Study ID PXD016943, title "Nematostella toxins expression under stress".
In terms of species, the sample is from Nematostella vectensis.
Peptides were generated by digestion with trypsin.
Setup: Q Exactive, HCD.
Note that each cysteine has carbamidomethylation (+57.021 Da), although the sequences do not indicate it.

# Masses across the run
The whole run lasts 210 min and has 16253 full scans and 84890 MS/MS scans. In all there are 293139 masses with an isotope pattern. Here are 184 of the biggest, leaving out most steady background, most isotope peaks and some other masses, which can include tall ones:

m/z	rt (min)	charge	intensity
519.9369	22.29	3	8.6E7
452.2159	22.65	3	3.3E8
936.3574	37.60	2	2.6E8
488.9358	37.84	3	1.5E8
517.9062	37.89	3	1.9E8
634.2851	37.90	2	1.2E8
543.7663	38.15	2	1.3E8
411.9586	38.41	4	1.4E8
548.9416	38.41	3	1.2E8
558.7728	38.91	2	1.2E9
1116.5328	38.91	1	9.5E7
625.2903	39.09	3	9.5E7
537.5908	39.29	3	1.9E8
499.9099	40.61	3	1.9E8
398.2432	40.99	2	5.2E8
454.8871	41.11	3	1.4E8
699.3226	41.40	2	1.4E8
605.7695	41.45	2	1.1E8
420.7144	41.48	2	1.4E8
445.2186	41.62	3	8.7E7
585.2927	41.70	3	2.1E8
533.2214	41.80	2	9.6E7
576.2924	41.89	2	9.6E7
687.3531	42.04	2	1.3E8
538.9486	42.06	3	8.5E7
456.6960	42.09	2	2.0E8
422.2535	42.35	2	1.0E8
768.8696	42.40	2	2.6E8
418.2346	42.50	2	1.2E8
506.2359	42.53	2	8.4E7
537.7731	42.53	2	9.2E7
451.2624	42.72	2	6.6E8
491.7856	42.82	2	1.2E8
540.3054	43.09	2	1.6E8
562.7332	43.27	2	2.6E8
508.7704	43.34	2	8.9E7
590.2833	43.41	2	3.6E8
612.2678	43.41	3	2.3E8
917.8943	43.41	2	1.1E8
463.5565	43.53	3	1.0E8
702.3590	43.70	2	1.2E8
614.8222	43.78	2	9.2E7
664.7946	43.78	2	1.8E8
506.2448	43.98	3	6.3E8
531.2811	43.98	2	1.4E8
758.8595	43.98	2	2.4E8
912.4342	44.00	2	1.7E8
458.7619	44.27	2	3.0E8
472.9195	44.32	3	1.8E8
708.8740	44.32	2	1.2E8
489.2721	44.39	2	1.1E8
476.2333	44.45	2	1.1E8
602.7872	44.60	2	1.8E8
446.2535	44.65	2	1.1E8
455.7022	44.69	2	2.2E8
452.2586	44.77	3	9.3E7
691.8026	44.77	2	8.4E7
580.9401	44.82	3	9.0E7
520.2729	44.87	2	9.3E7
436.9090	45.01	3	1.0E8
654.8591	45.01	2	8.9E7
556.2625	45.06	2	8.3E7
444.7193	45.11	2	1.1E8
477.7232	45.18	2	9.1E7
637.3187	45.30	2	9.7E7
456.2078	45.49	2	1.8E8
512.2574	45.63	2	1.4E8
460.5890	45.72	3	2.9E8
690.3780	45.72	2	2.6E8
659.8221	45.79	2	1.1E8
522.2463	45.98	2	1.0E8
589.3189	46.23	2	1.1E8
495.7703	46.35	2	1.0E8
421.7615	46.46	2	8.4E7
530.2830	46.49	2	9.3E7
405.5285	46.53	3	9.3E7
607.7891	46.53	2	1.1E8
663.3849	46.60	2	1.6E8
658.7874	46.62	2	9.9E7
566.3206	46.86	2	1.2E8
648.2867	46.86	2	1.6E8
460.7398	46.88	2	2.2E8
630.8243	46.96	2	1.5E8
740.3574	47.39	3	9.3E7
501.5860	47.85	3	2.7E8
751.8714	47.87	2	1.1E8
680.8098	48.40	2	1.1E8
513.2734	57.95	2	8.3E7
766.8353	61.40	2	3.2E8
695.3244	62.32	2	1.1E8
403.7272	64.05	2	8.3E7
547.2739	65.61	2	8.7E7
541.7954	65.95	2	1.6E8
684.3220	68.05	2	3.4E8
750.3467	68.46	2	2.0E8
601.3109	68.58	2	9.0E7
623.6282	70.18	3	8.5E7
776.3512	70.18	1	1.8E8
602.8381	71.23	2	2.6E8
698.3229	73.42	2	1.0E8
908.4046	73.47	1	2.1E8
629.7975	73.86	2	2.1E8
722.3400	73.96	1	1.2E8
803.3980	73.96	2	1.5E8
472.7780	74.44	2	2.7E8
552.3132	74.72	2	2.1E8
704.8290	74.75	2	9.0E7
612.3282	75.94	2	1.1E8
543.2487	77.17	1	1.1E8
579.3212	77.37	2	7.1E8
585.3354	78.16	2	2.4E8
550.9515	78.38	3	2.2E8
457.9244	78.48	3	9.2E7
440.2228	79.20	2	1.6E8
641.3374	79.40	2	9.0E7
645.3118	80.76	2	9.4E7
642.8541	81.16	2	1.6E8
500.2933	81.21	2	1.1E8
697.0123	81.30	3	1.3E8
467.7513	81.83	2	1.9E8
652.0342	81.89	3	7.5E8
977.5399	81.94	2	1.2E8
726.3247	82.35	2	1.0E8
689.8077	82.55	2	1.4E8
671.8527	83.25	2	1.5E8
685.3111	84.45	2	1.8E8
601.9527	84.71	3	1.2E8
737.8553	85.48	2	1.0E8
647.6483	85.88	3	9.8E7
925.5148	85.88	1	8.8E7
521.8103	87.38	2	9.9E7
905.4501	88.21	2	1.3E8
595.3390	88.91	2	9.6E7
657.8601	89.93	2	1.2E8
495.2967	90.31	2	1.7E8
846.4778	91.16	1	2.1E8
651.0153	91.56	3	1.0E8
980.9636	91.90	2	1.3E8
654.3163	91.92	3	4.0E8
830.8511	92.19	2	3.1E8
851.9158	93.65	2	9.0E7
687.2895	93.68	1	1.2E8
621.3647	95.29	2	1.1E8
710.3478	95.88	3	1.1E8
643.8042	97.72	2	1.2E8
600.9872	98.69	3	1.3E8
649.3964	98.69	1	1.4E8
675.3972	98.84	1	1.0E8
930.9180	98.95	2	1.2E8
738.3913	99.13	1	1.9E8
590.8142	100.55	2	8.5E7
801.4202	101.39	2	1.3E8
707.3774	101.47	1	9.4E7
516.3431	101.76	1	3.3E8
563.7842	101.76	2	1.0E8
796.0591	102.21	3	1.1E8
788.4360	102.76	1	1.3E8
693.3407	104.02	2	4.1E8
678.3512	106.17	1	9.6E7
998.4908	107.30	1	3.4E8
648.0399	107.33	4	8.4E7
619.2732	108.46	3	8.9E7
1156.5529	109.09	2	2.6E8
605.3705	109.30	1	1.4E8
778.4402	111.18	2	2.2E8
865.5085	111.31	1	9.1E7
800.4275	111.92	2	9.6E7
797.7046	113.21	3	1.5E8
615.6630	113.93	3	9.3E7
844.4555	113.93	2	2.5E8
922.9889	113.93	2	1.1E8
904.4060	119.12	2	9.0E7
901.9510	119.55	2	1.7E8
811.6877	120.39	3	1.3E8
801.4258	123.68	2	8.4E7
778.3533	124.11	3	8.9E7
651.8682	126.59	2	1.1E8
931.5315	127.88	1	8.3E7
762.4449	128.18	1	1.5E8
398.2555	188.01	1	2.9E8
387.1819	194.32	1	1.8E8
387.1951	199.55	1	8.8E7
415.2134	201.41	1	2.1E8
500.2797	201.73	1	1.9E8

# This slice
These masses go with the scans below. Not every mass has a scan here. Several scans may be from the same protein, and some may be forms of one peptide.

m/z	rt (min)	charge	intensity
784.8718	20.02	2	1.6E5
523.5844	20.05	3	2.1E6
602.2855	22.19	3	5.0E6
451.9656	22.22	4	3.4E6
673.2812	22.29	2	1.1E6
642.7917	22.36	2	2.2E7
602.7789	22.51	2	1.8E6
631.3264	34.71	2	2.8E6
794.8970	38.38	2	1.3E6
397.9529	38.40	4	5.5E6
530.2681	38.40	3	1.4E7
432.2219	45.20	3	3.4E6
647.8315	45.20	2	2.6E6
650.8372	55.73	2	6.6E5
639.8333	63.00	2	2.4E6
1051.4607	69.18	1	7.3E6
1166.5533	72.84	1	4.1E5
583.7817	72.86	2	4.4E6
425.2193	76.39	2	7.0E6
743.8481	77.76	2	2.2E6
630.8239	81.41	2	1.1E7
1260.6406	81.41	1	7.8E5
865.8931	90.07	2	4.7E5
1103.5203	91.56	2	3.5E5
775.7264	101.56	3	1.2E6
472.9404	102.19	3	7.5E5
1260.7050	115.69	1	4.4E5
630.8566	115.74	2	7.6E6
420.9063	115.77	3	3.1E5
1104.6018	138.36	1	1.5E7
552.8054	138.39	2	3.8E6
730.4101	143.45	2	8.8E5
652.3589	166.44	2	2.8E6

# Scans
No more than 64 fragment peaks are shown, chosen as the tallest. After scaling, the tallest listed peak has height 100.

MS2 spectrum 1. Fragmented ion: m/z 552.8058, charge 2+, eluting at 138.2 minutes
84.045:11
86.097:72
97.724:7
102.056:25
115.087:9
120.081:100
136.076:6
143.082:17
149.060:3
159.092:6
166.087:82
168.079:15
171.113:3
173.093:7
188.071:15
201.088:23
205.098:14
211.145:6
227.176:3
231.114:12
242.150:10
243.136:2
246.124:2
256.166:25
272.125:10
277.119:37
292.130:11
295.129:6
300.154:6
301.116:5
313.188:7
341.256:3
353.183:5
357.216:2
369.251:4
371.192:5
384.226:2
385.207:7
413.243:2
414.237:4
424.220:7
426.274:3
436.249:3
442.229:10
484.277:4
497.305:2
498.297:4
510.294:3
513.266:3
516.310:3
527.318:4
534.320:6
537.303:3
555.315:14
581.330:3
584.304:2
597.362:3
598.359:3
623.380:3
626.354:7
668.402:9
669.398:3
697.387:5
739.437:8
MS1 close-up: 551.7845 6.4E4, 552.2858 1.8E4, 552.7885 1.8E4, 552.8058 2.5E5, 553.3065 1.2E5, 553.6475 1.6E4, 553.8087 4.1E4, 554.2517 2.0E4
Best hit: AAILEGLAAEF
Confidence in the match: 99%
From: Uncharacterized protein (NEMVEDRAFT_v1g233305, A7SK16)
Fragment assignments:
mz,ion
84.05,immonium E-H2O
86.10,immonium L/I
102.06,immonium E
115.09,a2+
120.08,immonium F
143.08,b2+
166.09,y1+
171.11,int GL
173.09,int AE-CO
201.09,int AE
227.18,int IL
242.15,int GLA
243.14,int LE
256.17,b3+
272.13,int AAE
277.12,y2-H2O+
295.13,y2+
300.15,int LEG
313.19,int GLAA
341.26,a4+
369.25,b4+
371.19,int EGLA
385.21,int LAAE
413.24,int ILEG
498.30,b5+
527.32,a6+
537.30,b6-H2O+
555.32,b6+
668.40,b7+
739.44,b8+

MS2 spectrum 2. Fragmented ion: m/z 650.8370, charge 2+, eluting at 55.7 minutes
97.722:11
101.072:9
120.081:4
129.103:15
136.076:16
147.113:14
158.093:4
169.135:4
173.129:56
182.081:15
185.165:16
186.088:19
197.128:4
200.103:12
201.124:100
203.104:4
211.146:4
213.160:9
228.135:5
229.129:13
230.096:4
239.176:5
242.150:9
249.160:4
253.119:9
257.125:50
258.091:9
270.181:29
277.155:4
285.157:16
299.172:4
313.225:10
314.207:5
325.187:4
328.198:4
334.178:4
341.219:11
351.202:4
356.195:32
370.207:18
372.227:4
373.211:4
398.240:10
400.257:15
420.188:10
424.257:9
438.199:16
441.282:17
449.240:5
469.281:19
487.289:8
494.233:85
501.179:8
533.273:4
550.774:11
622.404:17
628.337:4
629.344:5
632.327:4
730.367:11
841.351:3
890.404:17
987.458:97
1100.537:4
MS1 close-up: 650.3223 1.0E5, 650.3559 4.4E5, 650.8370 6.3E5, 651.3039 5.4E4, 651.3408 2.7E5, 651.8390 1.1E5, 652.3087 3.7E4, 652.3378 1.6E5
Best hit: SIIPCQDSPGVK
Confidence in the match: 99%
From: Leukotriene A(4) hydrolase (NEMVEDRAFT_v1g247046, A7SS27)
Fragment assignments:
mz,ion
101.07,immonium Q
129.10,y1-H2O+
147.11,y1+
173.13,a2+
201.12,b2+
211.15,int IP
230.10,int PC-CO
258.09,int PC
314.21,b3+
400.26,y4+
469.28,y5-H2O+
487.29,y5+
494.23,y9++
501.18,int PCQD
550.77,y10++
730.37,y7+
890.40,y8+
987.46,y9+
1100.54,y10+

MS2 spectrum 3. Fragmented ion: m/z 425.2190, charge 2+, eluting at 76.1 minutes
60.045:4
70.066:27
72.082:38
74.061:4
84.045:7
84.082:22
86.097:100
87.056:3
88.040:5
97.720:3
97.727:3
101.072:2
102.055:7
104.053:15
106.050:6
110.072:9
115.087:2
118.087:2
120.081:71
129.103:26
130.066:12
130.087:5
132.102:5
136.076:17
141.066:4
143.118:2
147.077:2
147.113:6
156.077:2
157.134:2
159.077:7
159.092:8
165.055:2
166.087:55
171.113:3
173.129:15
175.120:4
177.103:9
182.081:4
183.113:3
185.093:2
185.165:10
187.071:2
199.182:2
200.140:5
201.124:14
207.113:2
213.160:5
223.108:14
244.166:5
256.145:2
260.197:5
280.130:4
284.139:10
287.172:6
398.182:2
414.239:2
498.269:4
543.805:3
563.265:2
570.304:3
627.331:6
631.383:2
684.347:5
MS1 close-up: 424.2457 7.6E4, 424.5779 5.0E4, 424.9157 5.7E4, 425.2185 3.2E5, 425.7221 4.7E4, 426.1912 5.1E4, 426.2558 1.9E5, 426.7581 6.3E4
Best hit: KASPWGGF
Confidence in the match: 95%
From: Uncharacterized protein (NEMVEDRAFT_v1g233305, A7SK16)
Fragment assignments:
mz,ion
60.05,immonium S
70.07,immonium P
84.08,immonium K-NH3
120.08,immonium F
159.09,immonium W
166.09,y1+
183.11,b2-NH3+
200.14,b2+
223.11,y2+
280.13,y3+
287.17,b3+
398.18,int PWGG
563.27,y5+
570.30,b5+
627.33,b6+
684.35,b7+

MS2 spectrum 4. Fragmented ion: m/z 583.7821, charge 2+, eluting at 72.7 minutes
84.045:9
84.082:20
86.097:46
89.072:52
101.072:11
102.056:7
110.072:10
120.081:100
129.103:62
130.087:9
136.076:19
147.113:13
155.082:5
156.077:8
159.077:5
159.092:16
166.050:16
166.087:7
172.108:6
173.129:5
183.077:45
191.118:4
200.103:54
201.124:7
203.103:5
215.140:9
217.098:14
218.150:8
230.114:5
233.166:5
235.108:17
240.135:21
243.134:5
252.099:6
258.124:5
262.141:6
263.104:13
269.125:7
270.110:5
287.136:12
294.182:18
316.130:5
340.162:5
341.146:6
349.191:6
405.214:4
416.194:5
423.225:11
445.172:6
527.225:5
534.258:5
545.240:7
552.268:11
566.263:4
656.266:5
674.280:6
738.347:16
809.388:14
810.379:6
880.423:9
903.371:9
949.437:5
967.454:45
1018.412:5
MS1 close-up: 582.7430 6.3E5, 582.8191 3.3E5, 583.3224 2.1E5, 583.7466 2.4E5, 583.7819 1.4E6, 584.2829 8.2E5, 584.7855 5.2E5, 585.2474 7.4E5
Best hit: AQSAAWEEKF
Confidence in the match: 99%
From: Uncharacterized protein (NEMVEDRAFT_v1g233305, A7SK16)
Fragment assignments:
mz,ion
84.05,immonium E-H2O
84.08,immonium K-NH3
101.07,immonium Q
102.06,immonium E
120.08,immonium F
159.08,int SA
159.09,immonium W
166.09,y1+
172.11,a2+
183.08,b2-NH3+
200.10,b2+
230.11,int SAA
258.12,int AW
269.13,b3-H2O+
270.11,b3-NH3+
287.14,b3+
294.18,y2+
316.13,int WE
340.16,b4-H2O+
341.15,b4-NH3+
405.21,y3-H2O+
416.19,int SAAW
423.23,y3+
445.17,int WEE
534.26,y4-H2O+
552.27,y4+
738.35,y5+
809.39,y6+
880.42,y7+
949.44,y8-H2O+
967.45,y8+

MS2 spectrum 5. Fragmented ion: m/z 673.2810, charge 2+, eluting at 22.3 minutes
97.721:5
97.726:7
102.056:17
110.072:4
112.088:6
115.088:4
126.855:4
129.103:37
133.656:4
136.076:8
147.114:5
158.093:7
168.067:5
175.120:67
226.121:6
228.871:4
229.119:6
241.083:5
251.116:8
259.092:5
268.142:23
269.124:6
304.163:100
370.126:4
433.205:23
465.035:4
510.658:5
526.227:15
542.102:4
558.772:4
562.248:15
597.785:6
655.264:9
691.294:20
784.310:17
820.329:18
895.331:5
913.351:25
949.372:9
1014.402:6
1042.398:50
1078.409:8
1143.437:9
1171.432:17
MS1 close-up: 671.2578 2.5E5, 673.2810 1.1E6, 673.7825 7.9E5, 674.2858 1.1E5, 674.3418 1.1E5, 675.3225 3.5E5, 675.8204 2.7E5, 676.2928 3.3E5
Best hit: [Gln->pyro-Glu]-QREEEEEEER
Confidence in the match: 99%
From: Uncharacterized protein (NEMVEDRAFT_v1g233305, A7SK16)
Fragment assignments:
mz,ion
102.06,immonium E
112.09,immonium R-NH3
158.09,y1-NH3+
175.12,y1+
241.08,int EE-H2O
251.12,b2-NH3+
259.09,int EE
268.14,b2+
304.16,y2+
433.21,y3+
526.23,b4+
562.25,y4+
655.26,b5+
691.29,y5+
784.31,b6+
820.33,y6+
895.33,b7-H2O+
913.35,b7+
949.37,y7+
1014.40,a8+
1042.40,b8+
1078.41,y8+
1171.43,b9+

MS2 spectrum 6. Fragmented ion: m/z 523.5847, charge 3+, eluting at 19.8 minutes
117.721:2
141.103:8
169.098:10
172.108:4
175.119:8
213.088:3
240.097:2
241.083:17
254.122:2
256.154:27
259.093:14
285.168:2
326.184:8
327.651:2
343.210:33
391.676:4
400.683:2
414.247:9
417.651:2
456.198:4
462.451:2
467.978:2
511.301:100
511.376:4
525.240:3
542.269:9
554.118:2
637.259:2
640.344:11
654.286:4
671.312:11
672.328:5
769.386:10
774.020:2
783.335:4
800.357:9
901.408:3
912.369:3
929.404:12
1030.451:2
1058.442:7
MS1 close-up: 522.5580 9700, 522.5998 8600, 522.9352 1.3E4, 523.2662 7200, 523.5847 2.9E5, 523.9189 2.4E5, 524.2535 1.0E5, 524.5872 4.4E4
Best hit: QREQEEEEPAPAR
Confidence in the match: 99%
From: Uncharacterized protein (NEMVEDRAFT_v1g233305, A7SK16)
Fragment assignments:
mz,ion
141.10,int PA-CO
169.10,int PA
172.11,y3++
175.12,y1+
241.08,int EE-H2O
256.15,y5++
259.09,int EE
285.17,b2+
326.18,y3-NH3+
327.65,b5-NH3++
343.21,y3+
391.68,b6-H2O++
400.68,b6++
414.25,y4+
456.20,b7-H2O++
511.30,y5+
525.24,b4-NH3+
542.27,b4+
640.34,y6+
654.29,b5-NH3+
671.31,b5+
769.39,y7+
783.34,b6-NH3+
800.36,b6+
901.41,a7+
912.37,b7-NH3+
929.40,b7+
1030.45,a8+
1058.44,b8+

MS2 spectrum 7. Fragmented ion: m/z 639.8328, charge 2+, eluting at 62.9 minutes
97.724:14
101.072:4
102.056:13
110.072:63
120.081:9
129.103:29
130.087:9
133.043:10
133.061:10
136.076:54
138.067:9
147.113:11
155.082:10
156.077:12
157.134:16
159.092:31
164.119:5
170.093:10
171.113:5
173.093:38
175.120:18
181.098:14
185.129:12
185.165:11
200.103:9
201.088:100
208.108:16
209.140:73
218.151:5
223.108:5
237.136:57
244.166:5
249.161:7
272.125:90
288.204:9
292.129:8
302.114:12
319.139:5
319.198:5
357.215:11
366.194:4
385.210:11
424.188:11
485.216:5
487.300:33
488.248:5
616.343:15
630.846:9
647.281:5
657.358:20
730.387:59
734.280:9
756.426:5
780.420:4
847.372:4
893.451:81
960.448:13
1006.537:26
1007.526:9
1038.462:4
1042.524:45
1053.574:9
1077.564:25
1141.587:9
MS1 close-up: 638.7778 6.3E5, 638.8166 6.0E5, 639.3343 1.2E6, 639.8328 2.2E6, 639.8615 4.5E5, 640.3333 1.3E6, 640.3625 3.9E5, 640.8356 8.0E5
Best hit: HVFDGLYQTAK
Confidence in the match: 90%
From: Mitochondrial dicarboxylate carrier (NEMVEDRAFT_v1g189804, A7SH35)
Fragment assignments:
mz,ion
101.07,immonium Q
110.07,immonium H
120.08,immonium F
129.10,y1-H2O+
130.09,y1-NH3+
136.08,immonium Y
147.11,y1+
209.14,a2+
218.15,y2+
237.14,b2+
319.20,y3+
366.19,b3-H2O+
780.42,y7+
960.45,b8+
1042.52,y9+
1141.59,y10+
Likely also present: AEALYNEAQIR [z=2] - y1+ 175.12, b2+ 201.09, b3+ 272.13, y2+ 288.20, b4+ 385.21, y4+ 487.30, y5+ 616.34, y6+ 730.39, y7+ 893.45, y8+ 1006.54, y9+ 1077.56

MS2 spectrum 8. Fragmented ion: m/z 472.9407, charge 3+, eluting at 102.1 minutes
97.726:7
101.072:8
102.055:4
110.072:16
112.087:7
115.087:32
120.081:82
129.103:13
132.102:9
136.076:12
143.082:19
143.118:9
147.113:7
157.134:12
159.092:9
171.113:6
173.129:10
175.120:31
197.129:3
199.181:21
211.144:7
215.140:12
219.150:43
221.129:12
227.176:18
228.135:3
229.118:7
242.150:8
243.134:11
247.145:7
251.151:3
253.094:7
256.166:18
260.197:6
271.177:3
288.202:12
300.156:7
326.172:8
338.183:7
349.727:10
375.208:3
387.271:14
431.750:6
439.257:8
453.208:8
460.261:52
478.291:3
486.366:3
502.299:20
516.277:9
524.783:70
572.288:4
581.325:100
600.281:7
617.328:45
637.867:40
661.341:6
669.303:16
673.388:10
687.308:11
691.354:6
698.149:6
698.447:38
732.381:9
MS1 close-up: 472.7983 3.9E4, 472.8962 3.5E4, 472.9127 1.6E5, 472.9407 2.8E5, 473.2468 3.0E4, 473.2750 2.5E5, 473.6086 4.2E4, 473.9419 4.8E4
Compared with scan 1, the neutral mass is about 312.20 Da heavier. Recurring here: scan 1's b2+ and b3+. Shifted by that mass: that scan's y1+ to 478.29 (y3+ here).
Best hit: AAILEGLAAEFRR
Confidence in the match: 99%
From: Uncharacterized protein (NEMVEDRAFT_v1g233305, A7SK16)
Fragment assignments:
mz,ion
102.06,immonium E
112.09,immonium R-NH3
115.09,a2+
120.08,immonium F
143.08,b2+
143.12,int GL-CO
171.11,int GL
175.12,y1+
199.18,int IL-CO
215.14,int LE-CO
227.18,int IL
242.15,int GLA
243.13,int LE
256.17,b3+
300.16,int LEG
375.21,y6++
431.75,y7++
460.26,y8++
478.29,y3+
524.78,y9++
581.33,y10++
637.87,y11++
661.34,y5-NH3+
673.39,y12++
732.38,y6-NH3+

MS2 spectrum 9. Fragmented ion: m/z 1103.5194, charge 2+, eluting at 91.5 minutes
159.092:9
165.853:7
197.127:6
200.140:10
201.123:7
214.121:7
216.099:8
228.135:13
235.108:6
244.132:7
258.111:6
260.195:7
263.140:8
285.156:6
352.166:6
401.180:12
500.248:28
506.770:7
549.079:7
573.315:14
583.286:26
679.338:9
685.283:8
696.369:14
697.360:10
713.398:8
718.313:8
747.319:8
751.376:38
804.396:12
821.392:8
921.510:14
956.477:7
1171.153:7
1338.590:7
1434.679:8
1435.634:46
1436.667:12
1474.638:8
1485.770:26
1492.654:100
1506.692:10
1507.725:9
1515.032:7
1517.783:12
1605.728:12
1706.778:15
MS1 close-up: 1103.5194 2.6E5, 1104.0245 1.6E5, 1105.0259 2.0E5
Best hit: NTANVTIGPPGSACDPFTGSSR
Confidence in the match: 90%
From: Uncharacterized protein (NEMVEDRAFT_v1g215773, A7SQD4)
Fragment assignments:
mz,ion
201.12,int VT
214.12,int NV
216.10,b2+
285.16,int ANV
401.18,b4+
500.25,b5+
583.29,b6-H2O+
696.37,b7-H2O+
697.36,b7-NH3+
718.31,y14++
751.38,y7+
1338.59,y13+
1435.63,y14+
1474.64,y15-H2O+
1492.65,y15+
1605.73,y16+
1706.78,y17+

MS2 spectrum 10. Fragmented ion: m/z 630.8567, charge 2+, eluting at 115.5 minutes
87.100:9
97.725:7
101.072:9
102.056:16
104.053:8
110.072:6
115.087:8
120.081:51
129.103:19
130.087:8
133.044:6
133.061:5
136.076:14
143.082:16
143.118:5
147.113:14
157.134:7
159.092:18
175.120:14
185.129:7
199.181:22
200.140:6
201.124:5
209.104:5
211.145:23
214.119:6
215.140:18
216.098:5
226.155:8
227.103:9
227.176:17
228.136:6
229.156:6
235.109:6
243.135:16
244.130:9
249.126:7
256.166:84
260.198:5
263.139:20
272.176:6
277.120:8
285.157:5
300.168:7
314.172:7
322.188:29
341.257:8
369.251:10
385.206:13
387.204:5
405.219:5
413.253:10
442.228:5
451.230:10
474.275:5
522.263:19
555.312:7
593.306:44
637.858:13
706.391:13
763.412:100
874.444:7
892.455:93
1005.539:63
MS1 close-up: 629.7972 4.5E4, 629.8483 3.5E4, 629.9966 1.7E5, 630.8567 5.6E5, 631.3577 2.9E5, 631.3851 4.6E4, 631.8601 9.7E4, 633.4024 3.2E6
Against scan 8, this peptide measures about 156.10 Da lighter. Recurring here: that scan's b2+, b3+ and y1+. Moved by the same mass: scan 8's y3+ to 322.19 (y2+ here).
Best hit: AAILEGLAAEFR
Confidence in the match: 99%
From: Uncharacterized protein (NEMVEDRAFT_v1g233305, A7SK16)
Fragment assignments:
mz,ion
102.06,immonium E
115.09,a2+
120.08,immonium F
143.08,b2+
157.13,int AI-CO
175.12,y1+
185.13,int AI
199.18,int IL-CO
215.14,int LE-CO
227.18,int IL
243.14,int LE
249.13,int EF-CO
256.17,b3+
277.12,int EF
322.19,y2+
341.26,a4+
369.25,b4+
385.21,int LAAE
451.23,y3+
522.26,y4+
555.31,b6+
593.31,y5+
706.39,y6+
763.41,y7+
874.44,y8-H2O+
892.46,y8+
1005.54,y9+

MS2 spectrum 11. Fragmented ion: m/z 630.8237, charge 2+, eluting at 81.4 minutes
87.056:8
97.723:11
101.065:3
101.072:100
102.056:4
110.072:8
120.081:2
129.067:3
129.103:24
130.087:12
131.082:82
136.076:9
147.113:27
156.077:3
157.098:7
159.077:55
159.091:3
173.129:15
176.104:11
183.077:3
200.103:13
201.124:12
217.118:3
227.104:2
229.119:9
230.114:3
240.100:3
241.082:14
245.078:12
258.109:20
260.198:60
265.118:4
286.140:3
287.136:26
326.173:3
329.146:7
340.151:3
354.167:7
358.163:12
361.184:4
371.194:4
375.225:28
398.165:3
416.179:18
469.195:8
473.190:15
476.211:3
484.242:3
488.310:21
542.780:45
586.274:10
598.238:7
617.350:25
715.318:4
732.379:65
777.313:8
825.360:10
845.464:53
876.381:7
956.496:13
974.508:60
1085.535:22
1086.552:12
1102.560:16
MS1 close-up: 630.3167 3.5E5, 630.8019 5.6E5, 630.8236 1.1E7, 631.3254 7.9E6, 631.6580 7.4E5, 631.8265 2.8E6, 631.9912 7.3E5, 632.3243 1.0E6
Best hit: SAQELDELDLK
Confidence in the match: 99%
From: Uncharacterized protein (NEMVEDRAFT_v1g233305, A7SK16)
Fragment assignments:
mz,ion
101.07,immonium Q
102.06,immonium E
129.10,y1-H2O+
130.09,y1-NH3+
131.08,a2+
147.11,y1+
159.08,b2+
200.10,int AQ
201.12,int LD-CO
229.12,int LD
230.11,int QE-CO
240.10,int QE-H2O
245.08,int DE
258.11,int QE
260.20,y2+
287.14,b3+
329.15,int AQE
340.15,int ELD-H2O
358.16,int ELD
371.19,int QEL
375.23,y3+
398.17,b4-H2O+
416.18,b4+
473.19,int DELD
488.31,y4+
542.78,y9-H2O++
617.35,y5+
732.38,y6+
845.46,y7+
956.50,y8-H2O+
974.51,y8+
1085.54,y9-NH3+
1102.56,y9+

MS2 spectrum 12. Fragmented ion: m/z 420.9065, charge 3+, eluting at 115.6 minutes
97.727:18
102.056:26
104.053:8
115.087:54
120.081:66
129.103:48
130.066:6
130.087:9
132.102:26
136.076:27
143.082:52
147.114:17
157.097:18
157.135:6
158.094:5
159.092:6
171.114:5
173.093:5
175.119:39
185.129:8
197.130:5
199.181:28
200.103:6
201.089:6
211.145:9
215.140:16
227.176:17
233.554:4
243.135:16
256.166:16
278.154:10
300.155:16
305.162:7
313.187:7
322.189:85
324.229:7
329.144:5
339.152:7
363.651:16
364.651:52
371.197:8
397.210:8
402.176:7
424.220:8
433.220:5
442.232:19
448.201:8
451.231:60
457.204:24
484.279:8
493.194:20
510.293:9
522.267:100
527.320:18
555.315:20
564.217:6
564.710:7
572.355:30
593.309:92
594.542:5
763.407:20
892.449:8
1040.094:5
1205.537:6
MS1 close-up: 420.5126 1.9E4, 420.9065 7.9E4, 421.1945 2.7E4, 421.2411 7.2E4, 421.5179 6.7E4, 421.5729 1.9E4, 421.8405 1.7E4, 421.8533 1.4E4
Same neutral mass as scan 10, in a different charge state and at about the same time. The peaks in common include scan 10's b6+, y1+, y2+, y3+, y4+, y5+, y7+ and y8+.
Best hit: AAILEGLAAEFR
Confidence in the match: 99%
From: Uncharacterized protein (NEMVEDRAFT_v1g233305, A7SK16)
Fragment assignments:
mz,ion
102.06,immonium E
115.09,a2+
120.08,immonium F
143.08,b2+
157.14,int AI-CO
158.09,y1-NH3+
171.11,int GL
173.09,int AE-CO
175.12,y1+
185.13,int AI
199.18,int IL-CO
201.09,int AE
215.14,int LE-CO
227.18,int IL
243.14,int LE
256.17,b3+
300.16,int LEG
305.16,y2-NH3+
313.19,int GLAA
322.19,y2+
433.22,y3-H2O+
451.23,y3+
522.27,y4+
527.32,a6+
555.32,b6+
593.31,y5+
763.41,y7+
892.45,y8+

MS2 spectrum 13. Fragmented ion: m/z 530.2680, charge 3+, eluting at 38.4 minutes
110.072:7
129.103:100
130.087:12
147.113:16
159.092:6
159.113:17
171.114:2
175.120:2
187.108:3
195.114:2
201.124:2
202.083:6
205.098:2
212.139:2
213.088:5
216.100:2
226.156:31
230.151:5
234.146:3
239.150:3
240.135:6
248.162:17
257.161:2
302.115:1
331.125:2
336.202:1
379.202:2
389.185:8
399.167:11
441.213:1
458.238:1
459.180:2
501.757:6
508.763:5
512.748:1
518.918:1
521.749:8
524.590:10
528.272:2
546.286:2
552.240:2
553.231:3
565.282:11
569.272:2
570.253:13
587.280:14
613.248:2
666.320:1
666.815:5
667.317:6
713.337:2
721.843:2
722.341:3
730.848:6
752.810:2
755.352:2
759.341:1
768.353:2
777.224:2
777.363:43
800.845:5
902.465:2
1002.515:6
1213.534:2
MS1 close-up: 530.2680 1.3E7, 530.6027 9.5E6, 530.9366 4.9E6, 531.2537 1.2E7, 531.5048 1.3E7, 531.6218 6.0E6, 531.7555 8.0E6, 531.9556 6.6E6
Best hit: KQSNEPKPDWMTK
Confidence in the match: 99%
From: Uncharacterized protein (NEMVEDRAFT_v1g233305, A7SK16)
Fragment assignments:
mz,ion
129.10,y1-H2O+
130.09,y1-NH3+
147.11,y1+
159.09,immonium W
202.08,int SN
213.09,int PD
216.10,int QS
226.16,int PK
230.15,y2-H2O+
239.15,b2-H2O+
240.14,b2-NH3+
248.16,y2+
257.16,b2+
302.12,int DW
331.13,int SNE
379.20,y3+
389.19,y6++
399.17,int PDW
441.21,b4-NH3+
458.24,b4+
501.76,y8++
524.59,precursor-NH3+++
565.28,y4+
569.27,b5-H2O+
570.25,b5-NH3+
587.28,b5+
666.32,b6-H2O+
666.82,y11++
667.32,y11++ M+1
721.84,b12++
722.34,y12-NH3++
730.85,y12++
755.35,int PKPDWM
777.36,y6+
1002.52,y8+

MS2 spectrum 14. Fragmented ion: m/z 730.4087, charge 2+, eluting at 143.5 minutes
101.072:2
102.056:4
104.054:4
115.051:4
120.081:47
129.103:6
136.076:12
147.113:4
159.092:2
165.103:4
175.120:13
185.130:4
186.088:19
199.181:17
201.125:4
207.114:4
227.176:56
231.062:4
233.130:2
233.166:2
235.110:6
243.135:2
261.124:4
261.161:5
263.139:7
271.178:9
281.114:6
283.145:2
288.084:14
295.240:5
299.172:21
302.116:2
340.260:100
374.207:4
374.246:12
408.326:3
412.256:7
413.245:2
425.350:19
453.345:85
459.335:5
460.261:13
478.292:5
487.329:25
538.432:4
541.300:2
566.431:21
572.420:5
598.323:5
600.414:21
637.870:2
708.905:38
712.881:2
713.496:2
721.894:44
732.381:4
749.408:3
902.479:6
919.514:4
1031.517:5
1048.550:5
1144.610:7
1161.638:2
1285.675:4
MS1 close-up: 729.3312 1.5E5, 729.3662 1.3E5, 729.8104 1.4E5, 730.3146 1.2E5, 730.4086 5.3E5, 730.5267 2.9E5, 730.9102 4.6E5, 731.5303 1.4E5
Against scan 8, this peptide measures about 43.00 Da heavier. The peaks in common include that scan's y1+, y3+, y8++ and y11++. Shifted by that mass: scan 8's b2+ to 186.09, b3+ to 299.17.
Best hit: [Carbamyl]-AAILEGLAAEFRR
Confidence in the match: 80%
Other possibilities: other (confidence 20%)
From: Uncharacterized protein (NEMVEDRAFT_v1g233305, A7SK16), if the peptide is right
Fragment assignments:
mz,ion
102.06,immonium E
115.05,b1+
120.08,immonium F
175.12,y1+
186.09,b2+
271.18,a3+
299.17,b3+
412.26,b4+
460.26,y8++
478.29,y3+
541.30,b5+
598.32,b6+
637.87,y11++
721.89,precursor-NH3++
732.38,y6-NH3+
749.41,y6+
902.48,y8-NH3+
919.51,y8+
1048.55,y9+
1144.61,y10-NH3+
1161.64,y10+

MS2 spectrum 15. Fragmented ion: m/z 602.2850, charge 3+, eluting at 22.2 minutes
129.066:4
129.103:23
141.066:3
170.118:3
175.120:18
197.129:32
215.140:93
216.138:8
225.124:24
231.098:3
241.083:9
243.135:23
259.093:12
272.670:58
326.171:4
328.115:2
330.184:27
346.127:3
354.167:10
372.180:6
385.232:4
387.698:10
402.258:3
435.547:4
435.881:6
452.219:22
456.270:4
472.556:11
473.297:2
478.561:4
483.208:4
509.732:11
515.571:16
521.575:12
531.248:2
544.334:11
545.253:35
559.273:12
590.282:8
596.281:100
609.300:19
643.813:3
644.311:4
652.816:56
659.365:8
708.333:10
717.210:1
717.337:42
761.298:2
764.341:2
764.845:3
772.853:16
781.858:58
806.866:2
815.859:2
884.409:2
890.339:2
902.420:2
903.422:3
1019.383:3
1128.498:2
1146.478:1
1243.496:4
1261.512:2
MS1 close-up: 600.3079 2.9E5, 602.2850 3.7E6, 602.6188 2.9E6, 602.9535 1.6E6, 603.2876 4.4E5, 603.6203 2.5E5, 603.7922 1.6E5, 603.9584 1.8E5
Best hit: ELEESKADEDDAAARR
Confidence in the match: 99%
From: Uncharacterized protein (NEMVEDRAFT_v1g233305, A7SK16)
Fragment assignments:
mz,ion
175.12,y1+
215.14,a2+
225.12,b2-H2O+
231.10,int EE-CO
241.08,int EE-H2O
243.14,b2+
259.09,int EE
272.67,y5++
328.12,int EES-H2O
330.18,y6++
346.13,int EES
354.17,b3-H2O+
372.18,b3+
385.23,y3-NH3+
387.70,y7++
402.26,y3+
452.22,y8++
456.27,y4-NH3+
473.30,y4+
478.56,y13+++
483.21,b4-H2O+
509.73,y9++
521.58,y14+++
544.33,y5+
545.25,y10++
559.27,y15+++
596.28,precursor-H2O+++
609.30,y11++
643.81,y12-H2O++
644.31,y12-H2O++ M+1
652.82,y12++
659.37,y6+
708.33,y13-H2O++
717.34,y13++
772.85,y14-H2O++
781.86,y14++
806.87,b15-H2O++
815.86,b15++
884.41,b8-H2O+
902.42,b8+
1146.48,b10+
1243.50,b11-H2O+
1261.51,b11+

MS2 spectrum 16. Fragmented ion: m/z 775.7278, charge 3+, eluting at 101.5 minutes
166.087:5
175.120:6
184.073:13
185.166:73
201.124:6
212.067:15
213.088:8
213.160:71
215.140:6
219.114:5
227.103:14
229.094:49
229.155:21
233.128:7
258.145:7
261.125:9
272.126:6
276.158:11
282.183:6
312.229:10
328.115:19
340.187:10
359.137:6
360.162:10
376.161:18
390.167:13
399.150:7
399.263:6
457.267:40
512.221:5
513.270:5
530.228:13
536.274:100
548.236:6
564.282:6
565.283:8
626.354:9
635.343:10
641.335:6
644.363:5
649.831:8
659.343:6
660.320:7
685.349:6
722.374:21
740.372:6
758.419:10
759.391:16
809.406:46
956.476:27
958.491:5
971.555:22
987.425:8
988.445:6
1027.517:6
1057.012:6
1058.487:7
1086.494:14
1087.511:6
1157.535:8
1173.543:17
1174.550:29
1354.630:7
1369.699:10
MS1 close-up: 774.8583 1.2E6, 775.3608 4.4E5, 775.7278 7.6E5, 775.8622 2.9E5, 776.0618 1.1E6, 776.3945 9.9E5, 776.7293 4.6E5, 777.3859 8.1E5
Best hit: LVVSLKDTDPDDAFSSVPYEK
Confidence in the match: 99%
From: Leukotriene A(4) hydrolase (NEMVEDRAFT_v1g247046, A7SS27)
Fragment assignments:
mz,ion
185.17,a2+
201.12,int SL
213.09,int DP
213.16,b2+
219.11,int AF
233.13,int PY-CO
258.15,y2-H2O+
261.13,int PY
276.16,y2+
312.23,b3+
328.12,int DPD
390.17,int PYE
399.15,int PDDA
399.26,b4+
536.27,y4+
635.34,y5+
649.83,b12++
685.35,b13++
722.37,y6+
809.41,y7+
956.48,y8+
971.56,b9+
1027.52,y9+
1057.01,y19++
1354.63,y12+
1369.70,b13+

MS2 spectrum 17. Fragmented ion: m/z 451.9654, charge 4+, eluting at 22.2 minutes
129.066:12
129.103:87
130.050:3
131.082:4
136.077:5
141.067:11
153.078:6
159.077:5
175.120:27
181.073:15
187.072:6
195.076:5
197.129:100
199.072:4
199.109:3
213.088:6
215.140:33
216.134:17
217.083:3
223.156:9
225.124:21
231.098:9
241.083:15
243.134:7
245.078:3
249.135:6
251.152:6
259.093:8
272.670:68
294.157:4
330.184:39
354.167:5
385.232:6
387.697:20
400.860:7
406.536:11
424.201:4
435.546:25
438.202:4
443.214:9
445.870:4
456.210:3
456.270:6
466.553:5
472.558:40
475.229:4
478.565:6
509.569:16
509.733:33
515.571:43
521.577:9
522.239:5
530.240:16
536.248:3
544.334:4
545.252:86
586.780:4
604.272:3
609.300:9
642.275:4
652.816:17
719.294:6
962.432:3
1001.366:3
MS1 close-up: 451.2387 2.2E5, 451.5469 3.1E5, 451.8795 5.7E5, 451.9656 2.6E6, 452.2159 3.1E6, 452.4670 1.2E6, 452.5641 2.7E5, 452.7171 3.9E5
The same neutral mass as scan 15, at another charge and at about the same time. Shared peaks include scan 15's y6++, y7++, y9++, y10++, y11++, y12++, y13+++ and y14+++.
Best hit: ELEESKADEDDAAARR
Confidence in the match: 99%
From: Uncharacterized protein (NEMVEDRAFT_v1g233305, A7SK16)
Fragment assignments:
mz,ion
159.08,int AD-CO
175.12,y1+
187.07,int AD
199.07,int ES-H2O
215.14,a2+
216.13,int SK
217.08,int ES
225.12,b2-H2O+
231.10,int EE-CO
241.08,int EE-H2O
243.13,b2+
245.08,int DE
259.09,int EE
272.67,y5++
330.18,y6++
354.17,b3-H2O+
385.23,y3-NH3+
387.70,y7++
406.54,y11+++
435.55,y12+++
443.21,y8-H2O++
456.27,y4-NH3+
478.57,y13+++
509.73,y9++
521.58,y14+++
536.25,y10-H2O++
544.33,y5+
545.25,y10++
609.30,y11++
652.82,y12++

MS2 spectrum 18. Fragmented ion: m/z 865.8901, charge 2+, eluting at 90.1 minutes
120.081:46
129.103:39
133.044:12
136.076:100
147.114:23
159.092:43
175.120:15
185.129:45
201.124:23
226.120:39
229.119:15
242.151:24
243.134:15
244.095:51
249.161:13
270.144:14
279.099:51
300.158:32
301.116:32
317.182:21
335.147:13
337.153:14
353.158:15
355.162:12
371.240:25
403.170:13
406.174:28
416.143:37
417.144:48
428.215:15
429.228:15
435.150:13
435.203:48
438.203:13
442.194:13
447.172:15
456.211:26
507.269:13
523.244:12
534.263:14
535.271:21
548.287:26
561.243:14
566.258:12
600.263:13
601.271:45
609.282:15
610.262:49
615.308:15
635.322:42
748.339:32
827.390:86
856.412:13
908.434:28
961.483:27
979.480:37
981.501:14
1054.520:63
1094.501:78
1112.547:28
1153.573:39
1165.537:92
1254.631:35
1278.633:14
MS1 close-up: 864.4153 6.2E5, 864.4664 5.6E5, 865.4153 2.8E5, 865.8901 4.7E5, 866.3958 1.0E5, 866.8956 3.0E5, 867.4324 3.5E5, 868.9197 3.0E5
Best hit: YDSSLADACISLCQK
Confidence in the match: 90%
From: Leukotriene A(4) hydrolase (NEMVEDRAFT_v1g247046, A7SS27)
Fragment assignments:
mz,ion
129.10,y1-H2O+
133.04,immonium C(cam)
136.08,immonium Y
147.11,y1+
279.10,b2+
300.16,int LAD
435.15,b4-H2O+
435.20,y3+
548.29,y4+
635.32,y5+
908.43,y7+
979.48,y8+
1094.50,y9+
1165.54,y10+
1278.63,y11+

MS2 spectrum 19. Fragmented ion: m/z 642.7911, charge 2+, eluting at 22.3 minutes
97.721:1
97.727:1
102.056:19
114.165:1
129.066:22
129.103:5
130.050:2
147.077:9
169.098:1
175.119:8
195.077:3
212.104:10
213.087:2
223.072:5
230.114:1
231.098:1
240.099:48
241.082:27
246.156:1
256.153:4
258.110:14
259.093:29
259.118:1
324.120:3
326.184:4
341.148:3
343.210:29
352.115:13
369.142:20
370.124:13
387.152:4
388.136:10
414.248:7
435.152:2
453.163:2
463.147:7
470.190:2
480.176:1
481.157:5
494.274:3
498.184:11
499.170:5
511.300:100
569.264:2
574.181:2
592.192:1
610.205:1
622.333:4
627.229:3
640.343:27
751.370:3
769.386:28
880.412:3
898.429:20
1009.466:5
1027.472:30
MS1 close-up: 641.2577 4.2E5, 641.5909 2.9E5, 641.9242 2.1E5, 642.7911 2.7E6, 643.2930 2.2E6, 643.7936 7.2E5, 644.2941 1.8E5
Compared with scan 6, this peptide measures about 284.16 Da lighter. The peaks in common include scan 6's y1+, y3+, y4+, y5+, y5++, y6+ and y7+. Shifted by that mass: scan 6's b4+ to 258.11 (b2+ here), b5+ to 387.15 (b3+ here).
Best hit: EQEEEEPAPAR
Confidence in the match: 99%
From: Uncharacterized protein (NEMVEDRAFT_v1g233305, A7SK16)
Fragment assignments:
mz,ion
102.06,a1+
169.10,int PA
175.12,y1+
230.11,a2+
231.10,int EE-CO
240.10,b2-H2O+
241.08,b2-NH3+
246.16,y2+
256.15,y5++
258.11,b2+
259.09,int EE
326.18,y3-NH3+
343.21,y3+
369.14,b3-H2O+
370.12,b3-NH3+
387.15,b3+
388.14,int EEE
414.25,y4+
494.27,y5-NH3+
498.18,b4-H2O+
499.17,b4-NH3+
511.30,y5+
569.26,y10-H2O++
622.33,y6-H2O+
627.23,b5-H2O+
640.34,y6+
751.37,y7-H2O+
769.39,y7+
880.41,y8-H2O+
898.43,y8+
1009.47,y9-H2O+
1027.47,y9+

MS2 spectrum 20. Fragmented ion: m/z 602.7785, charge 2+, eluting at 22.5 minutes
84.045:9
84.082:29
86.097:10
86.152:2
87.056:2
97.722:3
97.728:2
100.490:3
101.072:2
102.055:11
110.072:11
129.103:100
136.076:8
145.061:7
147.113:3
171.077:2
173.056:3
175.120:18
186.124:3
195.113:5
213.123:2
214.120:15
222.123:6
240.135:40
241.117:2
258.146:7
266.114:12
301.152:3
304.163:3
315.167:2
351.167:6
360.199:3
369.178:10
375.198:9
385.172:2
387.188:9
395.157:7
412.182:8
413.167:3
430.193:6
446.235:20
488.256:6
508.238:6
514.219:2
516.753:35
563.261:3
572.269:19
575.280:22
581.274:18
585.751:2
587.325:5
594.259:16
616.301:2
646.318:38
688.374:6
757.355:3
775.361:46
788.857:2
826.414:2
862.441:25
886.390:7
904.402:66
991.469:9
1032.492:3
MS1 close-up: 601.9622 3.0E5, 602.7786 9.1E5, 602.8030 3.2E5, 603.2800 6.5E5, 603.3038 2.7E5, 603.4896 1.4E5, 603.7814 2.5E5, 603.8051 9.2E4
Best hit: [Carbamyl]-EKEEAEAAER
Confidence in the match: 85%
Other possibilities: other (confidence 15%)
From: Uncharacterized protein (NEMVEDRAFT_v1g233305, A7SK16)
Fragment assignments:
mz,ion
84.05,immonium E-H2O
84.08,immonium K-NH3
102.06,immonium E
145.06,a1+
173.06,b1+
175.12,y1+
240.14,int KE-H2O
258.15,int KE
301.15,b2+
304.16,y2+
369.18,int KEE-H2O
375.20,y3+
387.19,int KEE
412.18,b3-H2O+
413.17,b3-NH3+
430.19,b3+
446.24,y4+
508.24,y9-NH3++
516.75,y9++
575.28,y5+
594.26,precursor-NH3++
646.32,y6+
757.36,y7-H2O+
775.36,y7+
886.39,y8-H2O+
904.40,y8+
1032.49,y9+

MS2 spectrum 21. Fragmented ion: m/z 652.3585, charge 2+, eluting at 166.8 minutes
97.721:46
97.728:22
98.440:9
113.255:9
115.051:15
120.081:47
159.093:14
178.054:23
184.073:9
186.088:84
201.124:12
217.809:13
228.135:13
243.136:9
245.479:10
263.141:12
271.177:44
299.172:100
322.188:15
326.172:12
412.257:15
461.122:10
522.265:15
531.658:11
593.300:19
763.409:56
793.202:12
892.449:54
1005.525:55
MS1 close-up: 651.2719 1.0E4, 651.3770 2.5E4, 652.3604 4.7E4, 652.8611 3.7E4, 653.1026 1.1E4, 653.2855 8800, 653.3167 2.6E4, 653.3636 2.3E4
Relative to scan 10, the neutral mass is about 43.00 Da heavier. The peaks in common include that scan's y2+, y4+, y5+, y7+, y8+ and y9+. Shifted by that mass: that scan's b2+ to 186.09, b3+ to 299.17, b4+ to 412.26.
Best hit: [Carbamyl]-AAILEGLAAEFR
Confidence in the match: 85%
Other possibilities: other (confidence 15%)
From: Uncharacterized protein (NEMVEDRAFT_v1g233305, A7SK16)
Fragment assignments:
mz,ion
115.05,b1+
120.08,immonium F
186.09,b2+
243.14,int LE
271.18,a3+
299.17,b3+
322.19,y2+
412.26,b4+
522.27,y4+
593.30,y5+
763.41,y7+
892.45,y8+
1005.53,y9+

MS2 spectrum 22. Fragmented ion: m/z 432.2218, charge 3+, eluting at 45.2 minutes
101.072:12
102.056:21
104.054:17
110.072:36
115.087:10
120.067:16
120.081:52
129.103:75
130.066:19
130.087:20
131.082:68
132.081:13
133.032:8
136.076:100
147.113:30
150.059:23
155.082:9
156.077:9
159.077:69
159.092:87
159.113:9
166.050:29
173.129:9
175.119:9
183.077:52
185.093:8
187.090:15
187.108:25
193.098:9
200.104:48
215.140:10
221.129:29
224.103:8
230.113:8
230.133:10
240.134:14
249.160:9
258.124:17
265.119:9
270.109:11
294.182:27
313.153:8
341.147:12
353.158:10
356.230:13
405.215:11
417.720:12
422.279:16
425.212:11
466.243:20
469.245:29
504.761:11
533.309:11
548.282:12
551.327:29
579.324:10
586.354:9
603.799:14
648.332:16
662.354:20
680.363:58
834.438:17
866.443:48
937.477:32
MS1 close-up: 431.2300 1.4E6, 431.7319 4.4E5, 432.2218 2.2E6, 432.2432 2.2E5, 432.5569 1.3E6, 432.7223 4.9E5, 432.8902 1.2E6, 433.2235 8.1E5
Compared with scan 4, this peptide measures about 128.09 Da heavier. The peaks in common include scan 4's b2+. Moved by the same mass: that scan's y1+ to 294.18 (y2+ here), y2+ to 422.28 (y3+ here), y4+ to 680.36 (y5+ here), y5+ to 866.44 (y6+ here), y6+ to 937.48 (y7+ here).
Best hit: AQSAAWEEKFK
Confidence in the match: 99%
From: Uncharacterized protein (NEMVEDRAFT_v1g233305, A7SK16)
Fragment assignments:
mz,ion
101.07,immonium Q
102.06,immonium E
120.08,immonium F
129.10,y1-H2O+
130.09,y1-NH3+
131.08,int SA-CO
147.11,y1+
159.08,int SA
159.09,immonium W
183.08,b2-NH3+
200.10,b2+
230.11,int SAA
258.12,int AW
270.11,b3-NH3+
294.18,y2+
341.15,b4-NH3+
405.22,int EKF
422.28,y3+
425.21,y6-NH3++
469.25,y7++
504.76,y8++
533.31,y4-H2O+
548.28,y9++
603.80,y10-NH3++
662.35,y5-H2O+
680.36,y5+
866.44,y6+
937.48,y7+

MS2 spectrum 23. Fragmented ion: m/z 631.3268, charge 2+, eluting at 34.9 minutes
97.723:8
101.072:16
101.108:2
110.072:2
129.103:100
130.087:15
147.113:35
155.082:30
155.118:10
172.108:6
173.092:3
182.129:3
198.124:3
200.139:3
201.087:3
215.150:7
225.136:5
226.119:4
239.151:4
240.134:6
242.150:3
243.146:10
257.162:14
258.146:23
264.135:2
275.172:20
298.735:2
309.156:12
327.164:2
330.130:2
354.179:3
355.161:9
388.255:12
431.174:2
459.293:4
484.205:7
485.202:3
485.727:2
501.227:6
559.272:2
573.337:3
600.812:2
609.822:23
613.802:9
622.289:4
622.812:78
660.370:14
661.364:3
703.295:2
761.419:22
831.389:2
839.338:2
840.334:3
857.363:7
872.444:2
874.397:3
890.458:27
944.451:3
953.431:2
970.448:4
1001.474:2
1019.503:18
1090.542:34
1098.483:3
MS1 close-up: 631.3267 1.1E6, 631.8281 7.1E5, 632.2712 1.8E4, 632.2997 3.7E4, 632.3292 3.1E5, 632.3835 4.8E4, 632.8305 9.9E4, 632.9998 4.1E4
Best hit: [Carbamyl]-KAEETSNALQK
Confidence in the match: 90%
From: Uncharacterized protein (NEMVEDRAFT_v1g233305, A7SK16)
Fragment assignments:
mz,ion
101.07,immonium Q
101.11,immonium K
129.10,y1-H2O+
130.09,y1-NH3+
147.11,y1+
172.11,b1+
173.09,int AE-CO
201.09,int AE
215.15,a2+
225.14,b2-H2O+
226.12,b2-NH3+
242.15,int LQ
243.15,b2+
257.16,y2-H2O+
258.15,y2-NH3+
275.17,y2+
330.13,int AEE
354.18,b3-H2O+
355.16,b3-NH3+
388.26,y3+
459.29,y4+
484.21,b4-NH3+
485.73,b9-NH3++
501.23,b4+
573.34,y5+
622.81,precursor-NH3++
660.37,y6+
761.42,y7+
857.36,b8-NH3+
872.44,y8-H2O+
874.40,b8+
890.46,y8+
970.45,b9-NH3+
1019.50,y9+
1090.54,y10+

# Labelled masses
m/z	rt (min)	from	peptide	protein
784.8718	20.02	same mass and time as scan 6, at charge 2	QREQEEEEPAPAR	Uncharacterized protein (A7SK16)
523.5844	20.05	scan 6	QREQEEEEPAPAR	Uncharacterized protein (A7SK16)
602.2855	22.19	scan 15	ELEESKADEDDAAARR	Uncharacterized protein (A7SK16)
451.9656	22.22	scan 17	ELEESKADEDDAAARR	Uncharacterized protein (A7SK16)
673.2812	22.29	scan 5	[Gln->pyro-Glu]-QREEEEEEER	Uncharacterized protein (A7SK16)
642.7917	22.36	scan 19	EQEEEEPAPAR	Uncharacterized protein (A7SK16)
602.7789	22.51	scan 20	[Carbamyl]-EKEEAEAAER	Uncharacterized protein (A7SK16)
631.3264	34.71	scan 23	[Carbamyl]-KAEETSNALQK	Uncharacterized protein (A7SK16)
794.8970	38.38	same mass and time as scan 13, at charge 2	KQSNEPKPDWMTK	Uncharacterized protein (A7SK16)
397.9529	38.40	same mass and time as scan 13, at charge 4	KQSNEPKPDWMTK	Uncharacterized protein (A7SK16)
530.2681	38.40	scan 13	KQSNEPKPDWMTK	Uncharacterized protein (A7SK16)
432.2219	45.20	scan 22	AQSAAWEEKFK	Uncharacterized protein (A7SK16)
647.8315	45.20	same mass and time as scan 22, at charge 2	AQSAAWEEKFK	Uncharacterized protein (A7SK16)
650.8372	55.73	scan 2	SIIPCQDSPGVK	Leukotriene A(4) hydrolase (A7SS27)
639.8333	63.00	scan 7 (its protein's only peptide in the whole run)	HVFDGLYQTAK	Mitochondrial dicarboxylate carrier (A7SH35) (rests on one peptide)
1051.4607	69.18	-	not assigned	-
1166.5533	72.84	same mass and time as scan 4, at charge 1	AQSAAWEEKF	Uncharacterized protein (A7SK16)
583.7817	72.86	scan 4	AQSAAWEEKF	Uncharacterized protein (A7SK16)
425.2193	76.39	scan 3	KASPWGGF	Uncharacterized protein (A7SK16)
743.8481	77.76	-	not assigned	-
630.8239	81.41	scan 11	SAQELDELDLK	Uncharacterized protein (A7SK16)
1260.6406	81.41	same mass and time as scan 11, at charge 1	SAQELDELDLK	Uncharacterized protein (A7SK16)
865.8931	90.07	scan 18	YDSSLADACISLCQK	Leukotriene A(4) hydrolase (A7SS27)
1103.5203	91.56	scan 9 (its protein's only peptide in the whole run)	NTANVTIGPPGSACDPFTGSSR	Uncharacterized protein (A7SQD4) (rests on one peptide)
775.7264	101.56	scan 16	LVVSLKDTDPDDAFSSVPYEK	Leukotriene A(4) hydrolase (A7SS27)
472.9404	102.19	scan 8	AAILEGLAAEFRR	Uncharacterized protein (A7SK16)
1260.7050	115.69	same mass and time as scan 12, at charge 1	AAILEGLAAEFR	Uncharacterized protein (A7SK16)
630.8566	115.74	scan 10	AAILEGLAAEFR	Uncharacterized protein (A7SK16)
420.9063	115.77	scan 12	AAILEGLAAEFR	Uncharacterized protein (A7SK16)
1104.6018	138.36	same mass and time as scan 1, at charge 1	AAILEGLAAEF	Uncharacterized protein (A7SK16)
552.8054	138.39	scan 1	AAILEGLAAEF	Uncharacterized protein (A7SK16)
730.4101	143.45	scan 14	[Carbamyl]-AAILEGLAAEFRR (uncertain)	Uncharacterized protein (A7SK16), if the peptide is right
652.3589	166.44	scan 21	[Carbamyl]-AAILEGLAAEFR	Uncharacterized protein (A7SK16)

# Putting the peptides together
- Scans 1, 3, 4, 5, 6, 8, 10, 11, 12, 13, 15, 17, 19, 20, 21, 22 and 23: 14 peptides of Uncharacterized protein (NEMVEDRAFT_v1g233305, A7SK16). These scans cover residues 4-19, 32-44, 86-95, 114-123, 209-221, 236-246, 256-266, 318-325, 332-342 and 348-360 of its 446 residues. Scan 14 may belong here too.
- Scans 2, 16 and 18: 3 peptides of Leukotriene A(4) hydrolase (NEMVEDRAFT_v1g247046, A7SS27). These scans cover residues 141-152, 364-384 and 461-475 of its 614 residues.